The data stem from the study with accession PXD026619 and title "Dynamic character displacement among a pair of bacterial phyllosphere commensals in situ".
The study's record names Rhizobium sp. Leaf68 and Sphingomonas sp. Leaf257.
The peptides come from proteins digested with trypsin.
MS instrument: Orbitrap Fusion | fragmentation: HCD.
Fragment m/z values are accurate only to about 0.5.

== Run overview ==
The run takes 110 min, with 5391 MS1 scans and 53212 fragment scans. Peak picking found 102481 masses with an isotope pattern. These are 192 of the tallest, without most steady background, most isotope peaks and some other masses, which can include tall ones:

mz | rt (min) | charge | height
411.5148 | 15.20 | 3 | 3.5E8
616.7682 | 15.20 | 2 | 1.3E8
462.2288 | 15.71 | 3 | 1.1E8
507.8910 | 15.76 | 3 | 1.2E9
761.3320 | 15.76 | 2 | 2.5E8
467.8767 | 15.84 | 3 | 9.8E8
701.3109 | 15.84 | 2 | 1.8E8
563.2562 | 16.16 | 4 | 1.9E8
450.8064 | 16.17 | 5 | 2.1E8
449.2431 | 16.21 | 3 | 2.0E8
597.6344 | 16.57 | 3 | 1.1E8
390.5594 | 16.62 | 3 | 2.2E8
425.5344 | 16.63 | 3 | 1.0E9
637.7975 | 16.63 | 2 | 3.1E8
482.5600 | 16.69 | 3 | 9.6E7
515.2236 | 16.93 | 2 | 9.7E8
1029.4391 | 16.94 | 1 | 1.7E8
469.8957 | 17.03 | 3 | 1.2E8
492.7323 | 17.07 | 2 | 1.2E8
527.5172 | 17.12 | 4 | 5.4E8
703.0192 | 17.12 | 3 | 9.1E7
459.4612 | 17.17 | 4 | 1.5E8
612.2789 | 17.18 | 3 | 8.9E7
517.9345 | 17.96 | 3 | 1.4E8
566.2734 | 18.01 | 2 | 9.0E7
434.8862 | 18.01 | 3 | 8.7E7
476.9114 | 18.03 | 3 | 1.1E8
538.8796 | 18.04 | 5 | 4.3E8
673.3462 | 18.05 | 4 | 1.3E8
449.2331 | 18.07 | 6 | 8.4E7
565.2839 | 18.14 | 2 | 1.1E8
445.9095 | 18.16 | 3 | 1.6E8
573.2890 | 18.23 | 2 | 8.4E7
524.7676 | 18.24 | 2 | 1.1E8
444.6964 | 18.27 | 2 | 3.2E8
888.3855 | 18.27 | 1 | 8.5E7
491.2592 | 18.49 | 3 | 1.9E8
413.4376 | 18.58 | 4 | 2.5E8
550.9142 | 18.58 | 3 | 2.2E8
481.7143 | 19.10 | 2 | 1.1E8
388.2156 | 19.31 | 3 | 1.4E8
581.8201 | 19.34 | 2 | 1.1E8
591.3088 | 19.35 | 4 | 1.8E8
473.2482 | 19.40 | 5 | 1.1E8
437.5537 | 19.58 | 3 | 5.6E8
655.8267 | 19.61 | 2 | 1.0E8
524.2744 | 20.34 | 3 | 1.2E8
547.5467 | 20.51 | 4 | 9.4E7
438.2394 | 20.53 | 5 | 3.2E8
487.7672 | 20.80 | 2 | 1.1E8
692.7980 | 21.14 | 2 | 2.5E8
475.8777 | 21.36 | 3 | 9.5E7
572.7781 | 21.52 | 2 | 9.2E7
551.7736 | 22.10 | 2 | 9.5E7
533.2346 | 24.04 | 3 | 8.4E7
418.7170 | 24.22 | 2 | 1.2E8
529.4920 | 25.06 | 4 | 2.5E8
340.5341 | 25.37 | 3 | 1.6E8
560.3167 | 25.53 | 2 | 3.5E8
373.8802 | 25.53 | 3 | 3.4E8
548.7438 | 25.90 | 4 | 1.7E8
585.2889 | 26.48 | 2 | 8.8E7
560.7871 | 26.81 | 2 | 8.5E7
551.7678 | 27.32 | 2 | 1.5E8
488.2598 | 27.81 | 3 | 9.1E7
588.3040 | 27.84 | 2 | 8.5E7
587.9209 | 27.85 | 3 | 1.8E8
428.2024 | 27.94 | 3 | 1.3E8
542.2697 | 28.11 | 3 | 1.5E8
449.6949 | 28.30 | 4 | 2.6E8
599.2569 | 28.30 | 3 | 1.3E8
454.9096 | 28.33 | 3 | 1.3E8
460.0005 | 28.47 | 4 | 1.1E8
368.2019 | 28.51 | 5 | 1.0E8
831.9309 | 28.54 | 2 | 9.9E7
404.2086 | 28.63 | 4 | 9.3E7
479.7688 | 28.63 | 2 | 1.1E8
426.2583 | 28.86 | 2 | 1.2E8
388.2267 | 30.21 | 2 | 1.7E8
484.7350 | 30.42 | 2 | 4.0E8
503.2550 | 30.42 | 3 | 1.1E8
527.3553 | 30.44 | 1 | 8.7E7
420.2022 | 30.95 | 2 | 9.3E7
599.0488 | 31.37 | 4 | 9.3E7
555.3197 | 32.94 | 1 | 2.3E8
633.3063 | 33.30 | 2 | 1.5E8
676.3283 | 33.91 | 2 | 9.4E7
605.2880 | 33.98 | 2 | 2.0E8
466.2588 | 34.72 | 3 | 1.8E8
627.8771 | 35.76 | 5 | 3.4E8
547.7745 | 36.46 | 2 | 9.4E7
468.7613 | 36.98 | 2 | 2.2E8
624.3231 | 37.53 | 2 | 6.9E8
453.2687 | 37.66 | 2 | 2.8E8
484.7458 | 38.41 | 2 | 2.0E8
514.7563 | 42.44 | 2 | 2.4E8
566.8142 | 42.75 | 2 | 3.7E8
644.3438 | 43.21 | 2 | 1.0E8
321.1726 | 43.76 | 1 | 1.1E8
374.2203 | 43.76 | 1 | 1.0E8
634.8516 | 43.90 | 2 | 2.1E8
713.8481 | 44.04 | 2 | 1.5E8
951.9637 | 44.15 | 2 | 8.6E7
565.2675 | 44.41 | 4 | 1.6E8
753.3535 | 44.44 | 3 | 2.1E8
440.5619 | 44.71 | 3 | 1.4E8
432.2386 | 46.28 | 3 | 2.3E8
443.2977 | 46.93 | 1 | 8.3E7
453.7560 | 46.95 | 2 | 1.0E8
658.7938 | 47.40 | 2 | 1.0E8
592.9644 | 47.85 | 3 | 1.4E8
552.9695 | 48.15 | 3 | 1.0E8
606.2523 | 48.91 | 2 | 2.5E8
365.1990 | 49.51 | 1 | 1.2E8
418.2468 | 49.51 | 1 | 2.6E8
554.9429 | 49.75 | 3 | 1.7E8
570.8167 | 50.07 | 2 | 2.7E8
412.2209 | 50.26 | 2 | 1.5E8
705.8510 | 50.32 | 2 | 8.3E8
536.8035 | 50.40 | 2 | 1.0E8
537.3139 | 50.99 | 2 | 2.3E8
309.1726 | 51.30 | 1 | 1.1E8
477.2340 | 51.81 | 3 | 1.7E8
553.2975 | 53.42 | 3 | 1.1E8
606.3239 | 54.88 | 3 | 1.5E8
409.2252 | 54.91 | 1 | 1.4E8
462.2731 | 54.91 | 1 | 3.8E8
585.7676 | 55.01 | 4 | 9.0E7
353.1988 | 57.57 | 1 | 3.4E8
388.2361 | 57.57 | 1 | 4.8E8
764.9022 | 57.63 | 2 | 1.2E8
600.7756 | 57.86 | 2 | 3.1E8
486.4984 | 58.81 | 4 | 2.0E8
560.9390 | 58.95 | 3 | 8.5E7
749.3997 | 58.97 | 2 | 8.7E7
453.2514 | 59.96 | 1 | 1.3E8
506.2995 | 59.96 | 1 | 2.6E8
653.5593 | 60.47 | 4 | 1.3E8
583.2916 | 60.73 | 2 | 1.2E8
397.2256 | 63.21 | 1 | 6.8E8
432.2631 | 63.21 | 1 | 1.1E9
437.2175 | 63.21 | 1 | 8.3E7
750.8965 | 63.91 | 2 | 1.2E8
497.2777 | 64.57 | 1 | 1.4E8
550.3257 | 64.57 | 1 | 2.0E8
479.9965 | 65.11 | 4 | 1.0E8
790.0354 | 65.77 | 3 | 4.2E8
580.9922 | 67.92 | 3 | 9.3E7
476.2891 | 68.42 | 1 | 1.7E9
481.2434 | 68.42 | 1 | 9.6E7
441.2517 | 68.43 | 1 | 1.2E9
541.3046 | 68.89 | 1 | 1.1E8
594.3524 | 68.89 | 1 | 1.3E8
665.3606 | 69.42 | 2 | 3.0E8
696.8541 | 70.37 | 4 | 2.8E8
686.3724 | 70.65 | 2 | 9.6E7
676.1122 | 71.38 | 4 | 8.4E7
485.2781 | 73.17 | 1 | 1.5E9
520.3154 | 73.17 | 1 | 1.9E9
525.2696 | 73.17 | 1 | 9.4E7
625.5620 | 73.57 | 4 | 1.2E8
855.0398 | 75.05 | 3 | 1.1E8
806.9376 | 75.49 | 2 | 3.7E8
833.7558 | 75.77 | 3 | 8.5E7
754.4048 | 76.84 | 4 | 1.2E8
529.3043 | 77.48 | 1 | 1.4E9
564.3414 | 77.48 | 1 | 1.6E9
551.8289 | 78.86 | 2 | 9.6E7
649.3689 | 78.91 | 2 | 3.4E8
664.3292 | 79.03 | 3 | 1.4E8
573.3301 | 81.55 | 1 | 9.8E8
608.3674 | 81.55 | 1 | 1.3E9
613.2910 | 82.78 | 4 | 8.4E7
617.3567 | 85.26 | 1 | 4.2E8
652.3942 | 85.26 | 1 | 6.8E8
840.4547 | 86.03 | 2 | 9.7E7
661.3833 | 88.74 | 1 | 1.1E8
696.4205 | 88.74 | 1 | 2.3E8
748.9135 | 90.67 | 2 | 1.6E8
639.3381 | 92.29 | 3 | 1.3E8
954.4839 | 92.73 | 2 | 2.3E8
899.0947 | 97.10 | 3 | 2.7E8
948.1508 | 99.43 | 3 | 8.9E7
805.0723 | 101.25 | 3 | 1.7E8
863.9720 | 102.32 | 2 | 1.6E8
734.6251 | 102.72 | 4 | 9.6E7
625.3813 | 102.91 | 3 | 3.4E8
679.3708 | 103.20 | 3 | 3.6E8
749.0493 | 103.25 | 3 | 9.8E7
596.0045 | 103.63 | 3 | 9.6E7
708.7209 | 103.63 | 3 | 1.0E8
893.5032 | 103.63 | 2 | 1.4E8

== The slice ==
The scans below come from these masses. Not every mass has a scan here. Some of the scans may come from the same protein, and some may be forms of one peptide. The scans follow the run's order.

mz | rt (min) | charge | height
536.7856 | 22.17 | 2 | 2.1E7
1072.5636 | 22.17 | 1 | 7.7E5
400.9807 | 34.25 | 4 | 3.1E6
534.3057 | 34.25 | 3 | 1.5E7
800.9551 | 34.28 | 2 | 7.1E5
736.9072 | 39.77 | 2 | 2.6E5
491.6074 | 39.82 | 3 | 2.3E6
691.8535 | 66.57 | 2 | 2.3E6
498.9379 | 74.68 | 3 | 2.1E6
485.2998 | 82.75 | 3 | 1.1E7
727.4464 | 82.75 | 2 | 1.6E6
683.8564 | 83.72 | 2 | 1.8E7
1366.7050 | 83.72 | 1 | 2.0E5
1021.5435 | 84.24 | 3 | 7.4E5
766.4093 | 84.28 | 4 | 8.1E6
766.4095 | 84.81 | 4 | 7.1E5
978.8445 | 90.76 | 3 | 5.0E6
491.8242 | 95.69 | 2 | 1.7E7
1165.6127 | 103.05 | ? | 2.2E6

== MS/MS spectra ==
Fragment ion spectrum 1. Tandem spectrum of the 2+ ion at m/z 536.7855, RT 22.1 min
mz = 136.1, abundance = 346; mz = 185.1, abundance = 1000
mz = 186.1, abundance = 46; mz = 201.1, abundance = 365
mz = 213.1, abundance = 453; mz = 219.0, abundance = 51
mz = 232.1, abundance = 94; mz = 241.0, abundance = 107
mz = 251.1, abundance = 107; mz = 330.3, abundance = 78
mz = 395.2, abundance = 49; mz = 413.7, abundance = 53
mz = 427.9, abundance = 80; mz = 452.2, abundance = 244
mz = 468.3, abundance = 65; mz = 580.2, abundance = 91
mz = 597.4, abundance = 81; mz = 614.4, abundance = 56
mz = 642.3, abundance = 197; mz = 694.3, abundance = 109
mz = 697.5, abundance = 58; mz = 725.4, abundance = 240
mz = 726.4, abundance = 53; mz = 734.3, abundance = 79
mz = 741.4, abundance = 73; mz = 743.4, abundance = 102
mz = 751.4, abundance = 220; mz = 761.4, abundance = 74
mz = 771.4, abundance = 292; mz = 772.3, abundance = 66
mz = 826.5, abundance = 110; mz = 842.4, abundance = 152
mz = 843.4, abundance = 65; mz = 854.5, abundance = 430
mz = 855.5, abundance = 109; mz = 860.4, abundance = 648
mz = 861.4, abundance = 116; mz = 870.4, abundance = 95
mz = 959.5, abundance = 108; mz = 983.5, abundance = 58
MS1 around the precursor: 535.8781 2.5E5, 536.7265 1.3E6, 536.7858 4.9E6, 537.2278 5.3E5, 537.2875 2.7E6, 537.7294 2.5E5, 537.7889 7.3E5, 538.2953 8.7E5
Identified fragments: 219.0 [y2], 761.4 [y6], 860.4 [y7], 959.5 [y8], 213.1 [b2], 468.3 [b4], 597.4 [b5], 725.4 [b6], 854.5 [b7], 427.9 [b7++], 983.5 [b8], 201.1 [y2-H2O], 743.4 [y6-H2O], 842.4 [y7-H2O], 185.1 [a2], 697.5 [a6], 826.5 [a7], 726.4 [b6 13C], 855.5 [b7 13C], 861.4 [y7 13C]
Putative peptide: IVVREQEEA (prob. 0.99)
Source protein: Large ribosomal subunit protein uL22 (rplV, A0ABU5LV94, Sphingomonas sanguinis)

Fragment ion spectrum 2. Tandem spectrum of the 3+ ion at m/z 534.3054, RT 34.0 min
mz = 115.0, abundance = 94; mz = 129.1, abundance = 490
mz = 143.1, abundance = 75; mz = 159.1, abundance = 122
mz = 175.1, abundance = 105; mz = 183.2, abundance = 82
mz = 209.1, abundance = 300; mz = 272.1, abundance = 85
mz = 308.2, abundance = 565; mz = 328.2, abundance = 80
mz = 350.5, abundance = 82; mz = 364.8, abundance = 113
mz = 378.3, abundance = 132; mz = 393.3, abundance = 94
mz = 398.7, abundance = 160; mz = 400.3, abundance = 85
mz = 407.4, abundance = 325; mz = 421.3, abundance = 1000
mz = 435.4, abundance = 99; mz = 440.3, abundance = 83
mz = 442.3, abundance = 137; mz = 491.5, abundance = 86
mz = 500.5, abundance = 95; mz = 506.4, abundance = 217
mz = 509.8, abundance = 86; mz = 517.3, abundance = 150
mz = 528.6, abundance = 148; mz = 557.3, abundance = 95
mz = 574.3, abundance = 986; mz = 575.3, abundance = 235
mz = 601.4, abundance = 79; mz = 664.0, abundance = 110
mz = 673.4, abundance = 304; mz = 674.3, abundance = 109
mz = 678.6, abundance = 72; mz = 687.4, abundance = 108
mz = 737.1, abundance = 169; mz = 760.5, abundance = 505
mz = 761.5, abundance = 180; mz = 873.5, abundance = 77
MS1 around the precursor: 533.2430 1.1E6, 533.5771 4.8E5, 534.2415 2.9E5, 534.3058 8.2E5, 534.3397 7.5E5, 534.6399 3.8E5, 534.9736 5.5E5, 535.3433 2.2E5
Identified fragments: 175.1 [y1], 517.3 [y4], 574.3 [y5], 673.4 [y6], 760.5 [y7], 873.5 [y8], 601.4 [y11++], 687.4 [y13++], 737.1 [y14++], 143.1 [b3++], 400.3 [b4], 364.8 [b7++], 421.3 [b8++], 557.3 [y5-NH3], 328.2 [y6-H2O++], 678.6 [y13-H2O++], 575.3 [y5 13C], 674.3 [y6 13C], 761.5 [y7 13C]
Putative peptide: KVGDKEALSVGTQIR (prob. 0.99)
Source protein: Large ribosomal subunit protein uL22 (rplV, A0ABU5LV94, Sphingomonas sanguinis)

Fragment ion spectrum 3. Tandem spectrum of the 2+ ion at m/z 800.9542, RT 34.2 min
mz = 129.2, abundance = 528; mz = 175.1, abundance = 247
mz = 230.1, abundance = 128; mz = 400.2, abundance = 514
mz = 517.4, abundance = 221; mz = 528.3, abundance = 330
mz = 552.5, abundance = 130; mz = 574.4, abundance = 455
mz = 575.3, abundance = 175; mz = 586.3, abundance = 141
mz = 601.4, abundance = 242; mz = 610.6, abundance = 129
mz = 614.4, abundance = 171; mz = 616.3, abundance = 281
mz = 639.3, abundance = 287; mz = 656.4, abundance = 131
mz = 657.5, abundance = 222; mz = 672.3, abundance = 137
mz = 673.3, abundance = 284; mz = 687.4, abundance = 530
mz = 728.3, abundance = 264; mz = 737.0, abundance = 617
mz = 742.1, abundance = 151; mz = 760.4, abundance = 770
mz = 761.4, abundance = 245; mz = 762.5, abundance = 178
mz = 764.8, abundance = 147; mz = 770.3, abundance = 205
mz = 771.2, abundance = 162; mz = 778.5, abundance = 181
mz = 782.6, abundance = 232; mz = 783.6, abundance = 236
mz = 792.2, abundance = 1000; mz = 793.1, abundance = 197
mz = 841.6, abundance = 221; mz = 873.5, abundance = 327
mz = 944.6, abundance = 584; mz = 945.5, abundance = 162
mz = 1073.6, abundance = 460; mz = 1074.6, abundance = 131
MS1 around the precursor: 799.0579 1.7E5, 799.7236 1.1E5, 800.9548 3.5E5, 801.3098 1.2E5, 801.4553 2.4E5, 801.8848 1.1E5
Same neutral mass as scan 2, at another charge and at about the same time. Shared peaks include scan 2's y4, y5, y6, y7, y8, y11++, y13++ and y14++.
Identified fragments: 175.1 [y1], 517.4 [y4], 574.4 [y5], 673.3 [y6], 760.4 [y7], 873.5 [y8], 944.6 [y9], 1073.6 [y10], 601.4 [y11++], 687.4 [y13++], 737.0 [y14++], 400.2 [b4], 528.3 [b5], 657.5 [b6], 841.6 [b8], 656.4 [y6-NH3], 639.3 [b6-H2O], 792.2 [p-H2O++], 575.3 [y5 13C], 761.4 [y7 13C], 945.5 [y9 13C], 1074.6 [y10 13C]
Putative peptide: KVGDKEALSVGTQIR (prob. 0.99)
Source protein: Large ribosomal subunit protein uL22 (rplV, A0ABU5LV94, Sphingomonas sanguinis)

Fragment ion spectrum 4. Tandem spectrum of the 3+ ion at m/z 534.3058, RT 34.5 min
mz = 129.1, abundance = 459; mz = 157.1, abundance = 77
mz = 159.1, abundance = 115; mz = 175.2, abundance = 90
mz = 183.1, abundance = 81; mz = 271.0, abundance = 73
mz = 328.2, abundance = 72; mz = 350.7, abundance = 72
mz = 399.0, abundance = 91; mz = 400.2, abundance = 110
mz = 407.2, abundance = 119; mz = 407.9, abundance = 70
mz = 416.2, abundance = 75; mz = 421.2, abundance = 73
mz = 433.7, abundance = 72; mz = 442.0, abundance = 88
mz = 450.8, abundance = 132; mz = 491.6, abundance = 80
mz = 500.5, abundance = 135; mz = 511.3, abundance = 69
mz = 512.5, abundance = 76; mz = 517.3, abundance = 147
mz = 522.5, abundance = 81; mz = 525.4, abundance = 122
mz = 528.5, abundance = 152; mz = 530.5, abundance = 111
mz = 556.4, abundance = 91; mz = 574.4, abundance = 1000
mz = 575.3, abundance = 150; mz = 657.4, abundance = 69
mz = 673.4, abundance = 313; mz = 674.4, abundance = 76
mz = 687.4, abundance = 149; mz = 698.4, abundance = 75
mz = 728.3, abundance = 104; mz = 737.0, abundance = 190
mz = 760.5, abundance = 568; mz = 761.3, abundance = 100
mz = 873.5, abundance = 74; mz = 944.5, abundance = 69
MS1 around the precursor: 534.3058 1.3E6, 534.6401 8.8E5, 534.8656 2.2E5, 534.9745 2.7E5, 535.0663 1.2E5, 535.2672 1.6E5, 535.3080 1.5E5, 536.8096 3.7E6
Same precursor as scan 2 and at about the same time. The peaks in common include that scan's y1, y4, y5, y6, y7, y8, y13++ and y14++.
Identified fragments: 175.2 [y1], 416.2 [y3], 517.3 [y4], 574.4 [y5], 673.4 [y6], 760.5 [y7], 873.5 [y8], 944.5 [y9], 687.4 [y13++], 737.0 [y14++], 400.2 [b4], 421.2 [b8++], 157.1 [y1-H2O], 556.4 [y5-H2O], 511.3 [b5-NH3], 575.3 [y5 13C], 674.4 [y6 13C], 761.3 [y7 13C]
Putative peptide: KVGDKEALSVGTQIR (prob. 0.99)
Source protein: Large ribosomal subunit protein uL22 (rplV, A0ABU5LV94, Sphingomonas sanguinis)

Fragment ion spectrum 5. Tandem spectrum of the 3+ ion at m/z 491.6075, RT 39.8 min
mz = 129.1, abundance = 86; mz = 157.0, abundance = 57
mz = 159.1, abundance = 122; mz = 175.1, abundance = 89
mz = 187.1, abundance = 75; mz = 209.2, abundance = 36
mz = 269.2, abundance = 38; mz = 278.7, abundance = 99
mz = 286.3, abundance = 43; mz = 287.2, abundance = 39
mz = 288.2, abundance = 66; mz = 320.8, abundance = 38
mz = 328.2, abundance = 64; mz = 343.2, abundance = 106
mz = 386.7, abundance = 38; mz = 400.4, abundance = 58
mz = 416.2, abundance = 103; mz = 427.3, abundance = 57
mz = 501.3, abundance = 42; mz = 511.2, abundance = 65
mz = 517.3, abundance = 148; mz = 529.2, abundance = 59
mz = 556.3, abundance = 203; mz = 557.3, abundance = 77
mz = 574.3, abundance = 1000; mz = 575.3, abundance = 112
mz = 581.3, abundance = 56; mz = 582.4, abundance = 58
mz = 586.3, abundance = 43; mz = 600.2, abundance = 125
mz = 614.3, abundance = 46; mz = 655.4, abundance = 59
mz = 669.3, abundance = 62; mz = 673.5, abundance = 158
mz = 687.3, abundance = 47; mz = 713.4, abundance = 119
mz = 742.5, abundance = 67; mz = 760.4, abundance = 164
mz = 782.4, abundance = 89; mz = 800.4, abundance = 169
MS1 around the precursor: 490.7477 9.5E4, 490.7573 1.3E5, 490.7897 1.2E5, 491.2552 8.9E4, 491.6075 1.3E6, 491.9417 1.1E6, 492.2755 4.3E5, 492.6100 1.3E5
Relative to scan 3, this peptide measures about 128.09 Da lighter. The peaks in common include that scan's y1, y4, y5, y6, y7 and y13++. Moved by the same mass: that scan's b8 to 713.4 (b7 here).
Identified fragments: 175.1 [y1], 288.2 [y2], 416.2 [y3], 517.3 [y4], 574.3 [y5], 673.5 [y6], 760.4 [y7], 687.3 [y13++], 600.2 [b6], 713.4 [b7], 800.4 [b8], 556.3 [y5-H2O], 655.4 [y6-H2O], 742.5 [y7-H2O], 511.2 [b5-H2O], 782.4 [b8-H2O], 129.1 [a2], 501.3 [a5], 575.3 [y5 13C]
Putative peptide: VGDKEALSVGTQIR (prob. 0.99)
Source protein: Large ribosomal subunit protein uL22 (rplV, A0ABU5LV94, Sphingomonas sanguinis)

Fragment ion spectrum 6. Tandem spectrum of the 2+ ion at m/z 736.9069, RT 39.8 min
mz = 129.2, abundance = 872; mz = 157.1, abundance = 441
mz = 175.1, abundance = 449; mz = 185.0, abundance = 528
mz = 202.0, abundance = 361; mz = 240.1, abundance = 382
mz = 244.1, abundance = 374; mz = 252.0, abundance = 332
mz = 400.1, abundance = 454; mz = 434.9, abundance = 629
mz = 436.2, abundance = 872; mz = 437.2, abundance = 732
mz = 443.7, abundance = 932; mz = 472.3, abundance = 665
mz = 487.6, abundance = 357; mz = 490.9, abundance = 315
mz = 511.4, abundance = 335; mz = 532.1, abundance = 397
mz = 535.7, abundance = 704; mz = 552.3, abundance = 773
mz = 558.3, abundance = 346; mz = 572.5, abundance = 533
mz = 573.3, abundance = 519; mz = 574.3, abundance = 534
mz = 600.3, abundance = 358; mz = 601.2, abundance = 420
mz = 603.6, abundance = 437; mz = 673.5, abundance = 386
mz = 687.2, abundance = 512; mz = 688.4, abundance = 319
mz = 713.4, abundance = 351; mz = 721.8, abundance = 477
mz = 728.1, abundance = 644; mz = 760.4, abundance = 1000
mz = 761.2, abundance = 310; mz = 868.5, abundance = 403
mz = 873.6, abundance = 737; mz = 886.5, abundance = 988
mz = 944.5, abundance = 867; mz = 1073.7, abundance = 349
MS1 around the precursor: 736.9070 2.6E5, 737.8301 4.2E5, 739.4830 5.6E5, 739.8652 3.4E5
The same neutral mass as scan 5, at another charge and at about the same time. Recurring here: scan 5's b6, b7, y1, y5, y6 and y7.
Identified fragments: 175.1 [y1], 574.3 [y5], 673.5 [y6], 760.4 [y7], 873.6 [y8], 944.5 [y9], 1073.7 [y10], 157.1 [b2], 400.1 [b4], 600.3 [b6], 713.4 [b7], 129.2 [a2], 244.1 [a3], 728.1 [p-H2O++], 761.2 [y7 13C]
Putative peptide: VGDKEALSVGTQIR (prob. 0.99)
Source protein: Large ribosomal subunit protein uL22 (rplV, A0ABU5LV94, Sphingomonas sanguinis)

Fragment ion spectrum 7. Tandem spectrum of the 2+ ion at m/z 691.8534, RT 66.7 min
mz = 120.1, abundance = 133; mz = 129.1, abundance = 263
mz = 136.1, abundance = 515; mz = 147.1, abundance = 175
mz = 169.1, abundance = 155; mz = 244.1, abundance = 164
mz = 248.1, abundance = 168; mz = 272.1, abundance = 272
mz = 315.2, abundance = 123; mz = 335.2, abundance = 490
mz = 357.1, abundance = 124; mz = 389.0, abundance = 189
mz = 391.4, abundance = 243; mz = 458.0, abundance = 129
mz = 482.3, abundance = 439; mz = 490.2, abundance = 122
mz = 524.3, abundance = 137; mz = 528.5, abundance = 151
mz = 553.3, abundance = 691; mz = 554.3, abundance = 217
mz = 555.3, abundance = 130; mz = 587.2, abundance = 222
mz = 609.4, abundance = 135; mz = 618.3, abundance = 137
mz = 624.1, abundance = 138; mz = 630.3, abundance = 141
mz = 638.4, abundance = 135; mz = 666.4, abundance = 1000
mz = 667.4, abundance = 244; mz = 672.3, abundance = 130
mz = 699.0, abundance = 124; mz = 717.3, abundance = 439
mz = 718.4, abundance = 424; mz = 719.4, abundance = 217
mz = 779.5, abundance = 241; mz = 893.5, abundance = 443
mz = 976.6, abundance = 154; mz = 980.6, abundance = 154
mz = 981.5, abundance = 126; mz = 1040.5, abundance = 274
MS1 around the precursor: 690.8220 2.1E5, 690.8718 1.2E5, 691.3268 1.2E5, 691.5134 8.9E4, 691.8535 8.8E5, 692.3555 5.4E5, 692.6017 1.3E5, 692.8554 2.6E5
Identified fragments: 147.1 [y1], 248.1 [y2], 335.2 [y3], 482.3 [y4], 553.3 [y5], 666.4 [y6], 779.5 [y7], 893.5 [y8], 1040.5 [y9], 272.1 [b3], 490.2 [b5], 717.3 [b7], 587.2 [b6-NH3], 244.1 [a3], 315.2 [a4], 129.1 [a2 or y1-H2O], 120.1 [imm F], 554.3 [y5 13C], 667.4 [y6 13C]
Putative peptide: VGDAM[Oxidation]NILAFSTK (prob. 0.99)
Source protein: Large ribosomal subunit protein uL22 (rplV, A0ABU5LV94, Sphingomonas sanguinis)

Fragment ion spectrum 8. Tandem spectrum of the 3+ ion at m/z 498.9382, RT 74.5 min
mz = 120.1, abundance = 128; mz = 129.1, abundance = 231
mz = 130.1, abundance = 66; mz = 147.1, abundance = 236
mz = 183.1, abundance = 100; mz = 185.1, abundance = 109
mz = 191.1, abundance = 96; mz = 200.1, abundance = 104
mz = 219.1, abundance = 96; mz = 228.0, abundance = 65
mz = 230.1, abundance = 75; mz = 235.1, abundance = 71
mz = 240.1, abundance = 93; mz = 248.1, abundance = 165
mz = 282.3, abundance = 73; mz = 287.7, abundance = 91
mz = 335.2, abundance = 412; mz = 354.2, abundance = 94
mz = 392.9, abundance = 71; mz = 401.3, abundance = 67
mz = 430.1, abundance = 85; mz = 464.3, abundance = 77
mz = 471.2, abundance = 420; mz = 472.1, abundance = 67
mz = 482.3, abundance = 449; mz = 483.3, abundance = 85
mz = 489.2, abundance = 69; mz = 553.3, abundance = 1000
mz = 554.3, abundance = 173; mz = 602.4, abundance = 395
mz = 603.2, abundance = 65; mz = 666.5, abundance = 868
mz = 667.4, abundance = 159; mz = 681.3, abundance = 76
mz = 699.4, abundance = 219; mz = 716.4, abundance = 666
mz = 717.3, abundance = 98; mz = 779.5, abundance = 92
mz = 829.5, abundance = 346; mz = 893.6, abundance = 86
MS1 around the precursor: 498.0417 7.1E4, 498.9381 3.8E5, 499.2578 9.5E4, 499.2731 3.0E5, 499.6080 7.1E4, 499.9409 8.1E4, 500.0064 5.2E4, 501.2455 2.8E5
Against scan 7, the neutral mass is about 112.10 Da heavier. Recurring here: scan 7's y1, y2, y3, y4, y5, y6, y7 and y8. Moved by the same mass: scan 7's b5 to 602.4 (b6 here), b7 to 829.5 (b8 here).
Identified fragments: 147.1 [y1], 248.1 [y2], 335.2 [y3], 482.3 [y4], 553.3 [y5], 666.5 [y6], 779.5 [y7], 893.6 [y8], 228.0 [b2], 471.2 [b5], 602.4 [b6], 716.4 [b7], 829.5 [b8], 129.1 [y1-H2O], 230.1 [y2-H2O], 464.3 [y4-H2O], 699.4 [b7-NH3], 200.1 [a2], 120.1 [imm F], 472.1 [b5 13C], 483.3 [y4 13C], 554.3 [y5 13C], 603.2 [b6 13C], 667.4 [y6 13C], 717.3 [b7 13C]
Putative peptide: KVGDAMNILAFSTK (prob. 0.99)
Source protein: Large ribosomal subunit protein uL22 (rplV, A0ABU5LV94, Sphingomonas sanguinis)

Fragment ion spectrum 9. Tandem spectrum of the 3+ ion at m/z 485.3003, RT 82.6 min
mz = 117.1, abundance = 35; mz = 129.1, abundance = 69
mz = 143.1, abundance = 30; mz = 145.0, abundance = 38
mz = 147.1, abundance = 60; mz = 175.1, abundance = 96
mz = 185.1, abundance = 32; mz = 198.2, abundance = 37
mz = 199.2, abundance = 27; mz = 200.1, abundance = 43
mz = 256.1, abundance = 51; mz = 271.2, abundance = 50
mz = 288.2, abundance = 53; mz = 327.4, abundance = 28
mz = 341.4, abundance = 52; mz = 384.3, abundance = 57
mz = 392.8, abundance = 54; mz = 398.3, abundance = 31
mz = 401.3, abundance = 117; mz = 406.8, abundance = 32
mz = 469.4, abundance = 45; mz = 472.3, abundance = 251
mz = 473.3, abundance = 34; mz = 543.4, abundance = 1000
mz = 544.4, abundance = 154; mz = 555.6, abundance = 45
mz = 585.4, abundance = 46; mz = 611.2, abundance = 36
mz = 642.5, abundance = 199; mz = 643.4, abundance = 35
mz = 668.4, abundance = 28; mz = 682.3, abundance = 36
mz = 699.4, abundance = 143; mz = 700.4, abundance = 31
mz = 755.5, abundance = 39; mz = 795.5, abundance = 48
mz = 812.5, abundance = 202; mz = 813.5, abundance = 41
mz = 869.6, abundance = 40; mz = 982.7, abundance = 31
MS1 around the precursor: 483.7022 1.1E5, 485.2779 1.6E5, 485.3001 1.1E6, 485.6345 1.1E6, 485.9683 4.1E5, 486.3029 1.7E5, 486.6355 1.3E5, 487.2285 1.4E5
Identified fragments: 175.1 [y1], 288.2 [y2], 401.3 [y3], 472.3 [y4], 543.4 [y5], 642.5 [y6], 755.5 [y7], 869.6 [y8], 145.0 [b2], 585.4 [b6], 699.4 [b7], 812.5 [b8], 406.8 [b8++], 271.2 [y2-NH3], 384.3 [y3-NH3], 198.2 [b3-H2O], 682.3 [b7-NH3], 795.5 [b8-NH3], 117.1 [a2], 473.3 [y4 13C], 544.4 [y5 13C], 643.4 [y6 13C], 700.4 [b7 13C], 813.5 [b8 13C]
Putative peptide: GSAQKLNLVAALIR (prob. 0.99)
Source protein: Large ribosomal subunit protein uL22 (rplV, A0ABU5LV94, Sphingomonas sanguinis)

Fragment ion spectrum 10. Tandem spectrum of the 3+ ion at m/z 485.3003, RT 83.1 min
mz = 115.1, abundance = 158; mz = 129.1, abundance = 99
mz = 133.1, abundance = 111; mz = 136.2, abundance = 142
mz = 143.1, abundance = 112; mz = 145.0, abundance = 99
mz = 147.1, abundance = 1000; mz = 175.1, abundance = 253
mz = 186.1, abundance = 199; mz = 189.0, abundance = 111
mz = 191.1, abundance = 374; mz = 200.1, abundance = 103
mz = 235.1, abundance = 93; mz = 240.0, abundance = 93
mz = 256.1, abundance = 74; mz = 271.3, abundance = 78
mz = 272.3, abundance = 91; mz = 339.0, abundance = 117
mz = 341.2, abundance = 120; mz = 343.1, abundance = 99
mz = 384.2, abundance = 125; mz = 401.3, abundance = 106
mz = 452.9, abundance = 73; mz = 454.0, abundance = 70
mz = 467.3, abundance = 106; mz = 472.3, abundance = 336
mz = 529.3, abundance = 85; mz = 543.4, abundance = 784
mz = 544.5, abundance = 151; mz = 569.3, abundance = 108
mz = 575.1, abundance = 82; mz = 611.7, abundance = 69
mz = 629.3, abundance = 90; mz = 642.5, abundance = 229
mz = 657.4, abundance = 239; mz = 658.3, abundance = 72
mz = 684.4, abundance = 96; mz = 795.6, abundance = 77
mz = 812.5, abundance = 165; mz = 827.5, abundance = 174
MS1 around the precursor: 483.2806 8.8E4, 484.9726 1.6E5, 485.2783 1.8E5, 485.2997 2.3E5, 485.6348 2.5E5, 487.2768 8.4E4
Same precursor as scan 9 and at about the same time. Shared peaks include scan 9's b8, y1, y3, y4, y5 and y6.
Identified fragments: 175.1 [y1], 401.3 [y3], 472.3 [y4], 543.4 [y5], 272.3 [y5++], 642.5 [y6], 812.5 [b8], 271.3 [y2-NH3], 341.2 [b7-H2O++], 575.1 [b12-H2O++], 145.0 [b2 or y2++], 544.5 [y5 13C]
Putative peptide: GSAQKLNLVAALIR (prob. 0.90)
Source protein: Large ribosomal subunit protein uL22 (rplV, A0ABU5LV94, Sphingomonas sanguinis)

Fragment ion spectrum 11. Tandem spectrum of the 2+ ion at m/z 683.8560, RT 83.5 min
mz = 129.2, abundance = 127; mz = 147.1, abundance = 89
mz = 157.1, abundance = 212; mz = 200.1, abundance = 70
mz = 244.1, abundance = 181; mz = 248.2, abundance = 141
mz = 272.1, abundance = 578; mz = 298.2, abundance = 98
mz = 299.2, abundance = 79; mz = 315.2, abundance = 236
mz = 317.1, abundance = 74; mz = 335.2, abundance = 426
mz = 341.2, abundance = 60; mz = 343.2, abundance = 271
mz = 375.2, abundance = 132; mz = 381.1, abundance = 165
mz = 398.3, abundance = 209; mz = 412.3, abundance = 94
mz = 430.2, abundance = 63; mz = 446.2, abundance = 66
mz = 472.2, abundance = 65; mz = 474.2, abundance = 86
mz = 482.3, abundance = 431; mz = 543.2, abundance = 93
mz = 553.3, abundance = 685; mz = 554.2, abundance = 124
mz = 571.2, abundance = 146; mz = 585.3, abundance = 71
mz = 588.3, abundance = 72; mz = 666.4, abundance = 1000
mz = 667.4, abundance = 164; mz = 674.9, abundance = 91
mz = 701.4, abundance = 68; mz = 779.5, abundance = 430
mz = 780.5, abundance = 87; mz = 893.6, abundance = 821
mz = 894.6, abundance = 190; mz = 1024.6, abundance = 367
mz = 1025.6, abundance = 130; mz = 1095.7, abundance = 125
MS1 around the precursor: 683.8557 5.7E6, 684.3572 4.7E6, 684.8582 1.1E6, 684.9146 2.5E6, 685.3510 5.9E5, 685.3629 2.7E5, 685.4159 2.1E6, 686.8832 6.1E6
Against scan 7, the neutral mass is about 15.99 Da lighter. Shared peaks include scan 7's y1, y2, y3, y4, y5, y6, y7 and y8. Shifted by that mass: scan 7's b5 to 474.2, b7 to 701.4, y9 to 1024.6.
Identified fragments: 147.1 [y1], 248.2 [y2], 335.2 [y3], 482.3 [y4], 553.3 [y5], 666.4 [y6], 779.5 [y7], 893.6 [y8], 1024.6 [y9], 1095.7 [y10], 157.1 [b2], 272.1 [b3], 343.2 [b4], 474.2 [b5], 588.3 [b6], 701.4 [b7], 317.1 [y3-H2O], 571.2 [b6-NH3], 244.1 [a3], 315.2 [a4], 446.2 [a5], 129.2 [a2 or y1-H2O], 674.9 [p-H2O++], 554.2 [y5 13C], 667.4 [y6 13C], 780.5 [y7 13C], 894.6 [y8 13C], 1025.6 [y9 13C]
Putative peptide: VGDAMNILAFSTK (prob. 0.99)
Source protein: Large ribosomal subunit protein uL22 (rplV, A0ABU5LV94, Sphingomonas sanguinis)

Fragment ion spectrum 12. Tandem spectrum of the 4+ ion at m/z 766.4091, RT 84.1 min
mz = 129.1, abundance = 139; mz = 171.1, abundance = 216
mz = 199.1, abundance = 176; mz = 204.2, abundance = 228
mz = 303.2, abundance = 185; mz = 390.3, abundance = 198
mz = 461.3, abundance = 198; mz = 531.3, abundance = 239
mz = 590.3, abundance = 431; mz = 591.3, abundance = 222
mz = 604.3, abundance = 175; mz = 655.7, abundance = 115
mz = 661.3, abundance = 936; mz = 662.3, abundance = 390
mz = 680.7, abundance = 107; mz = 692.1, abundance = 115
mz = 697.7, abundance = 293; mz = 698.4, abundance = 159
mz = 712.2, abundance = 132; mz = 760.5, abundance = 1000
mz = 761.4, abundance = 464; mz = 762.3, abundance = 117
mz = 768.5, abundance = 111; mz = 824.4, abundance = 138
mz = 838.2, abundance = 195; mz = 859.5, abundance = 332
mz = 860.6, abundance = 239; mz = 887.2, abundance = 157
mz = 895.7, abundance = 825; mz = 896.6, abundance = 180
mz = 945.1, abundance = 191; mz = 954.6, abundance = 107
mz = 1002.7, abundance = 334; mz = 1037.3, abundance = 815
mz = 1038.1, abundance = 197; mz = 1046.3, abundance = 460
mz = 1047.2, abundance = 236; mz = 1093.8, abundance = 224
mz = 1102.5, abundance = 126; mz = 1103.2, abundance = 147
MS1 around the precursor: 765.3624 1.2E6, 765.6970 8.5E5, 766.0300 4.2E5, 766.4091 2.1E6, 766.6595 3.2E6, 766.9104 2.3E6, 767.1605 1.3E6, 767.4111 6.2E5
Identified fragments: 204.2 [y2], 303.2 [y3], 390.3 [y4], 461.3 [y5], 590.3 [y6], 661.3 [y7], 760.5 [y8], 859.5 [y9], 768.5 [b8], 838.2 [b16++], 895.7 [b17++], 945.1 [b18++], 1002.7 [b19++], 1046.3 [b20++], 1102.5 [b21++], 129.1 [y1-H2O], 954.6 [y10-H2O], 1037.3 [b20-H2O++], 1093.8 [b21-H2O++], 591.3 [y6 13C], 662.3 [y7 13C], 761.4 [y8 13C]
Putative peptide: KILASAIANAENNHNLDVDSLVVAEASVGK (prob. 0.99)
Source protein: Large ribosomal subunit protein uL22 (rplV, A0ABU5LV94, Sphingomonas sanguinis)

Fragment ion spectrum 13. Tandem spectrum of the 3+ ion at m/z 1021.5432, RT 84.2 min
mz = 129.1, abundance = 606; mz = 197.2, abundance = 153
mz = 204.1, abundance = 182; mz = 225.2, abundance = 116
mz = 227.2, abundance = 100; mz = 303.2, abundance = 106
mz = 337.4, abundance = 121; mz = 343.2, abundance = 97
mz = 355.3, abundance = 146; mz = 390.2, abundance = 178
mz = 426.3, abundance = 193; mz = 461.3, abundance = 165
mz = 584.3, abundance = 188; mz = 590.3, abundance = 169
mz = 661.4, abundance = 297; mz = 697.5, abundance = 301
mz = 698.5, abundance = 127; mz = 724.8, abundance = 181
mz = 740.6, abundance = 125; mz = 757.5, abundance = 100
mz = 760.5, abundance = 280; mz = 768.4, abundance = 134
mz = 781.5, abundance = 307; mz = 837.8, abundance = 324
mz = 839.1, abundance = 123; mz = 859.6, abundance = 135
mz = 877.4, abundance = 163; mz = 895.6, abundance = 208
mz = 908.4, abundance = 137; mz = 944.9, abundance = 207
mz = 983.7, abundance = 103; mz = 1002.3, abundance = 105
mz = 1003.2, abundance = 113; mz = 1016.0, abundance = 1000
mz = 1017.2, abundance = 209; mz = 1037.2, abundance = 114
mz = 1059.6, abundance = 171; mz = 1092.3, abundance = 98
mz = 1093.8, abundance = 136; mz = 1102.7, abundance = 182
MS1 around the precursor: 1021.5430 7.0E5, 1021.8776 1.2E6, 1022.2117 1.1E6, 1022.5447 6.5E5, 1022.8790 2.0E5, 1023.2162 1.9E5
The same neutral mass as scan 12, at another charge and at about the same time. Recurring here: that scan's y2, y3, y4, y5, y6, y7, y8 and y9.
Identified fragments: 204.1 [y2], 303.2 [y3], 390.2 [y4], 461.3 [y5], 590.3 [y6], 661.4 [y7], 760.5 [y8], 859.6 [y9], 1059.6 [y11], 877.4 [y17++], 355.3 [b3], 426.3 [b4], 584.3 [b6], 697.5 [b7], 781.5 [b15++], 837.8 [b16++], 895.6 [b17++], 944.9 [b18++], 1102.7 [b21++], 129.1 [y1-H2O], 225.2 [b2-NH3], 337.4 [b3-H2O], 1037.2 [b20-H2O++], 1093.8 [b21-H2O++], 768.4 [b8 or b22+++], 698.5 [b7 13C]
Putative peptide: KILASAIANAENNHNLDVDSLVVAEASVGK (prob. 0.99)
Source protein: Large ribosomal subunit protein uL22 (rplV, A0ABU5LV94, Sphingomonas sanguinis)

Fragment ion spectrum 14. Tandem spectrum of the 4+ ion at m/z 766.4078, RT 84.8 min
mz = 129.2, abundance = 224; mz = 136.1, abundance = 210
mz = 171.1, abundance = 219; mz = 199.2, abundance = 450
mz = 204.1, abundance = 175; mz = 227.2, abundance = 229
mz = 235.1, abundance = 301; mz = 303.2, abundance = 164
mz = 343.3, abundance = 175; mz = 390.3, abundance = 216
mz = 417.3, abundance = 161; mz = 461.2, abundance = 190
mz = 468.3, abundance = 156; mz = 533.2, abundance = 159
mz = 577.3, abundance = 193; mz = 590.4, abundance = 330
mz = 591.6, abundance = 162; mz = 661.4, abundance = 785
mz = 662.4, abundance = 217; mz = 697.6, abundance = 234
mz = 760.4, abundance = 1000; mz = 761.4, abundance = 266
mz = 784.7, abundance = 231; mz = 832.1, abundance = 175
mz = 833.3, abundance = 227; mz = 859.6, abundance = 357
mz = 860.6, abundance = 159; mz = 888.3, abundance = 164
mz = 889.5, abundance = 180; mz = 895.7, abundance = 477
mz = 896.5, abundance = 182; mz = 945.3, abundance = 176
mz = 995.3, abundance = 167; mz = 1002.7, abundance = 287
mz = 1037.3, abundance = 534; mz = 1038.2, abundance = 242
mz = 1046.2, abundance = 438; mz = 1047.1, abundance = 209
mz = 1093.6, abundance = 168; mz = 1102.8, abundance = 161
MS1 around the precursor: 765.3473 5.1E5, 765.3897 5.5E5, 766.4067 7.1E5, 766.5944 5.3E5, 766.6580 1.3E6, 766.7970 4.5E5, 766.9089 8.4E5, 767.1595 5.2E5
The same precursor as scan 12. Shared peaks include scan 12's y2, y3, y4, y5, y6, y7, y8 and y9.
Identified fragments: 204.1 [y2], 303.2 [y3], 390.3 [y4], 461.2 [y5], 590.4 [y6], 661.4 [y7], 760.4 [y8], 859.6 [y9], 895.7 [b17++], 945.3 [b18++], 1002.7 [b19++], 1046.2 [b20++], 1102.8 [b21++], 129.2 [y1-H2O], 1037.3 [b20-H2O++], 1093.6 [b21-H2O++], 697.6 [b7 or b20+++], 662.4 [y7 13C], 761.4 [y8 13C], 860.6 [y9 13C]
Putative peptide: KILASAIANAENNHNLDVDSLVVAEASVGK (prob. 0.90)
Source protein: Large ribosomal subunit protein uL22 (rplV, A0ABU5LV94, Sphingomonas sanguinis)

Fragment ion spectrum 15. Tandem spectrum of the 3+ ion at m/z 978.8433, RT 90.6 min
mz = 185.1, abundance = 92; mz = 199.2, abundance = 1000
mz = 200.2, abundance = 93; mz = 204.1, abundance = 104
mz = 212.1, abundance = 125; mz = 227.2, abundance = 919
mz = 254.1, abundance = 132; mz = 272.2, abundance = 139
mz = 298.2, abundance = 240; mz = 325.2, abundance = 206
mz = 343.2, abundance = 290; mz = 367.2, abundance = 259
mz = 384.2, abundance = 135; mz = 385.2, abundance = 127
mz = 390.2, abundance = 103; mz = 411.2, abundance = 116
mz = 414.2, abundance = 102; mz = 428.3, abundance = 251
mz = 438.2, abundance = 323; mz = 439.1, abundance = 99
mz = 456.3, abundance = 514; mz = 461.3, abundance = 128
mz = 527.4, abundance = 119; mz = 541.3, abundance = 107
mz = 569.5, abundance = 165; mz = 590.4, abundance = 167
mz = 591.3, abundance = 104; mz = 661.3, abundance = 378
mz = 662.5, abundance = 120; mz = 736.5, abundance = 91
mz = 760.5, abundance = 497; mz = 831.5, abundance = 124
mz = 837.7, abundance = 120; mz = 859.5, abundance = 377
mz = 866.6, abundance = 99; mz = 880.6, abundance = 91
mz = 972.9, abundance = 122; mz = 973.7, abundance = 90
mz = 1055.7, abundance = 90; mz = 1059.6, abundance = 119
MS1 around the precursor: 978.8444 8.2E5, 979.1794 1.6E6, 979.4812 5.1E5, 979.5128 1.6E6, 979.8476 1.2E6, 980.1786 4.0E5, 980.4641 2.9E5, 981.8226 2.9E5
Relative to scan 14, this peptide measures about 128.09 Da lighter. Recurring here: that scan's y2, y4, y5, y6, y7, y8 and y9. Shifted by that mass, divided by the ion's charge: scan 14's b17++ to 831.5 (b16++ here).
Identified fragments: 204.1 [y2], 390.2 [y4], 461.3 [y5], 590.4 [y6], 661.3 [y7], 760.5 [y8], 859.5 [y9], 1059.6 [y11], 1055.7 [y20++], 227.2 [b2], 298.2 [b3], 456.3 [b5], 569.5 [b6], 831.5 [b16++], 367.2 [b4-H2O], 438.2 [b5-H2O], 736.5 [b8-H2O], 199.2 [a2], 428.3 [a5], 439.1 [b5-H2O 13C], 662.5 [y7 13C]
Putative peptide: ILASAIANAENNHNLDVDSLVVAEASVGK (prob. 0.99)
Source protein: Large ribosomal subunit protein uL22 (rplV, A0ABU5LV94, Sphingomonas sanguinis)

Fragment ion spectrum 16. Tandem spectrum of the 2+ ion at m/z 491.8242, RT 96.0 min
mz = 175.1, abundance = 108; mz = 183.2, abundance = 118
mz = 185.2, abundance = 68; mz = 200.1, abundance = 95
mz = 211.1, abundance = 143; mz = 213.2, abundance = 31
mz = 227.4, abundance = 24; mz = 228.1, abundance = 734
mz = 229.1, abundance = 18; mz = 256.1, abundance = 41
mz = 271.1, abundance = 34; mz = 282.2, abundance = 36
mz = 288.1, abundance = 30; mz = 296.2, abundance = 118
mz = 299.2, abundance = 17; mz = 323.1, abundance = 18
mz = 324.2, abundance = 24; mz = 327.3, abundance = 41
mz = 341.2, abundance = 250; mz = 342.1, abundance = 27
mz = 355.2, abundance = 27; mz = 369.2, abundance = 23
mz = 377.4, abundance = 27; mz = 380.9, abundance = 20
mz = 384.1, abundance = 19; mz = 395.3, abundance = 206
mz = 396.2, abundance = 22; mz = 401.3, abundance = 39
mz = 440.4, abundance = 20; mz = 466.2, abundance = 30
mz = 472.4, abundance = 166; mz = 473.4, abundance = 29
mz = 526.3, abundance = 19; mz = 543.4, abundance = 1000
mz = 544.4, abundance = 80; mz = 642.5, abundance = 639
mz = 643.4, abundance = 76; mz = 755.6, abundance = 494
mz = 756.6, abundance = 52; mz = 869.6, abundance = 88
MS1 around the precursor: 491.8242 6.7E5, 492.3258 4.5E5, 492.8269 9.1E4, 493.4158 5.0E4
Against scan 9, the neutral mass is about 471.25 Da lighter. Recurring here: that scan's y1, y2, y3, y4, y5, y6, y7 and y8. Moved by the same mass: that scan's b7 to 228.1 (b2 here), b8 to 341.2 (b3 here).
Identified fragments: 175.1 [y1], 288.1 [y2], 401.3 [y3], 472.4 [y4], 543.4 [y5], 642.5 [y6], 755.6 [y7], 869.6 [y8], 228.1 [b2], 341.2 [b3], 271.1 [y2-NH3], 211.1 [b2-NH3], 324.2 [b3-NH3], 200.1 [a2], 473.4 [y4 13C], 544.4 [y5 13C], 643.4 [y6 13C], 756.6 [y7 13C]
Putative peptide: LNLVAALIR (prob. 0.99)
Source protein: Large ribosomal subunit protein uL22 (rplV, A0ABU5LV94, Sphingomonas sanguinis)

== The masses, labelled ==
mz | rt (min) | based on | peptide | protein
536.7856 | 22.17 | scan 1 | IVVREQEEA | rplV
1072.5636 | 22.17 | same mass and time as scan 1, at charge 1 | IVVREQEEA | rplV
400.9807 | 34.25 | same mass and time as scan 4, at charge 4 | KVGDKEALSVGTQIR | rplV
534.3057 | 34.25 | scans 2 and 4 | KVGDKEALSVGTQIR | rplV
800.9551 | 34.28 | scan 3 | KVGDKEALSVGTQIR | rplV
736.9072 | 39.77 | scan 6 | VGDKEALSVGTQIR | rplV
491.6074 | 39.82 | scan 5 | VGDKEALSVGTQIR | rplV
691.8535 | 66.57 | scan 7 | VGDAM[Oxidation]NILAFSTK | rplV
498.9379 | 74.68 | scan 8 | KVGDAMNILAFSTK | rplV
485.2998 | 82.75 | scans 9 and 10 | GSAQKLNLVAALIR | rplV
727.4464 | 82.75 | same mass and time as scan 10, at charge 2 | GSAQKLNLVAALIR | rplV
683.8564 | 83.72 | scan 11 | VGDAMNILAFSTK | rplV
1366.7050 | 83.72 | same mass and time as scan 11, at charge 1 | VGDAMNILAFSTK | rplV
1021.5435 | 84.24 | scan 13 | KILASAIANAENNHNLDVDSLVVAEASVGK | rplV
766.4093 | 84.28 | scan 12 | KILASAIANAENNHNLDVDSLVVAEASVGK | rplV
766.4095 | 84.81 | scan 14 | KILASAIANAENNHNLDVDSLVVAEASVGK | rplV
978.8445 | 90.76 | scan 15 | ILASAIANAENNHNLDVDSLVVAEASVGK | rplV
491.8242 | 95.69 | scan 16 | LNLVAALIR | rplV
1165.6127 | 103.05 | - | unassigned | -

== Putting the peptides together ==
- Scans 1, 2, 3, 4, 5, 6, 7, 8, 9, 10, 11, 12, 13, 14, 15 and 16: 9 peptides of Large ribosomal subunit protein uL22 (rplV, A0ABU5LV94, Sphingomonas sanguinis). These scans cover residues 9-37, 40-53, 61-90 and 117-125 of its 125 residues.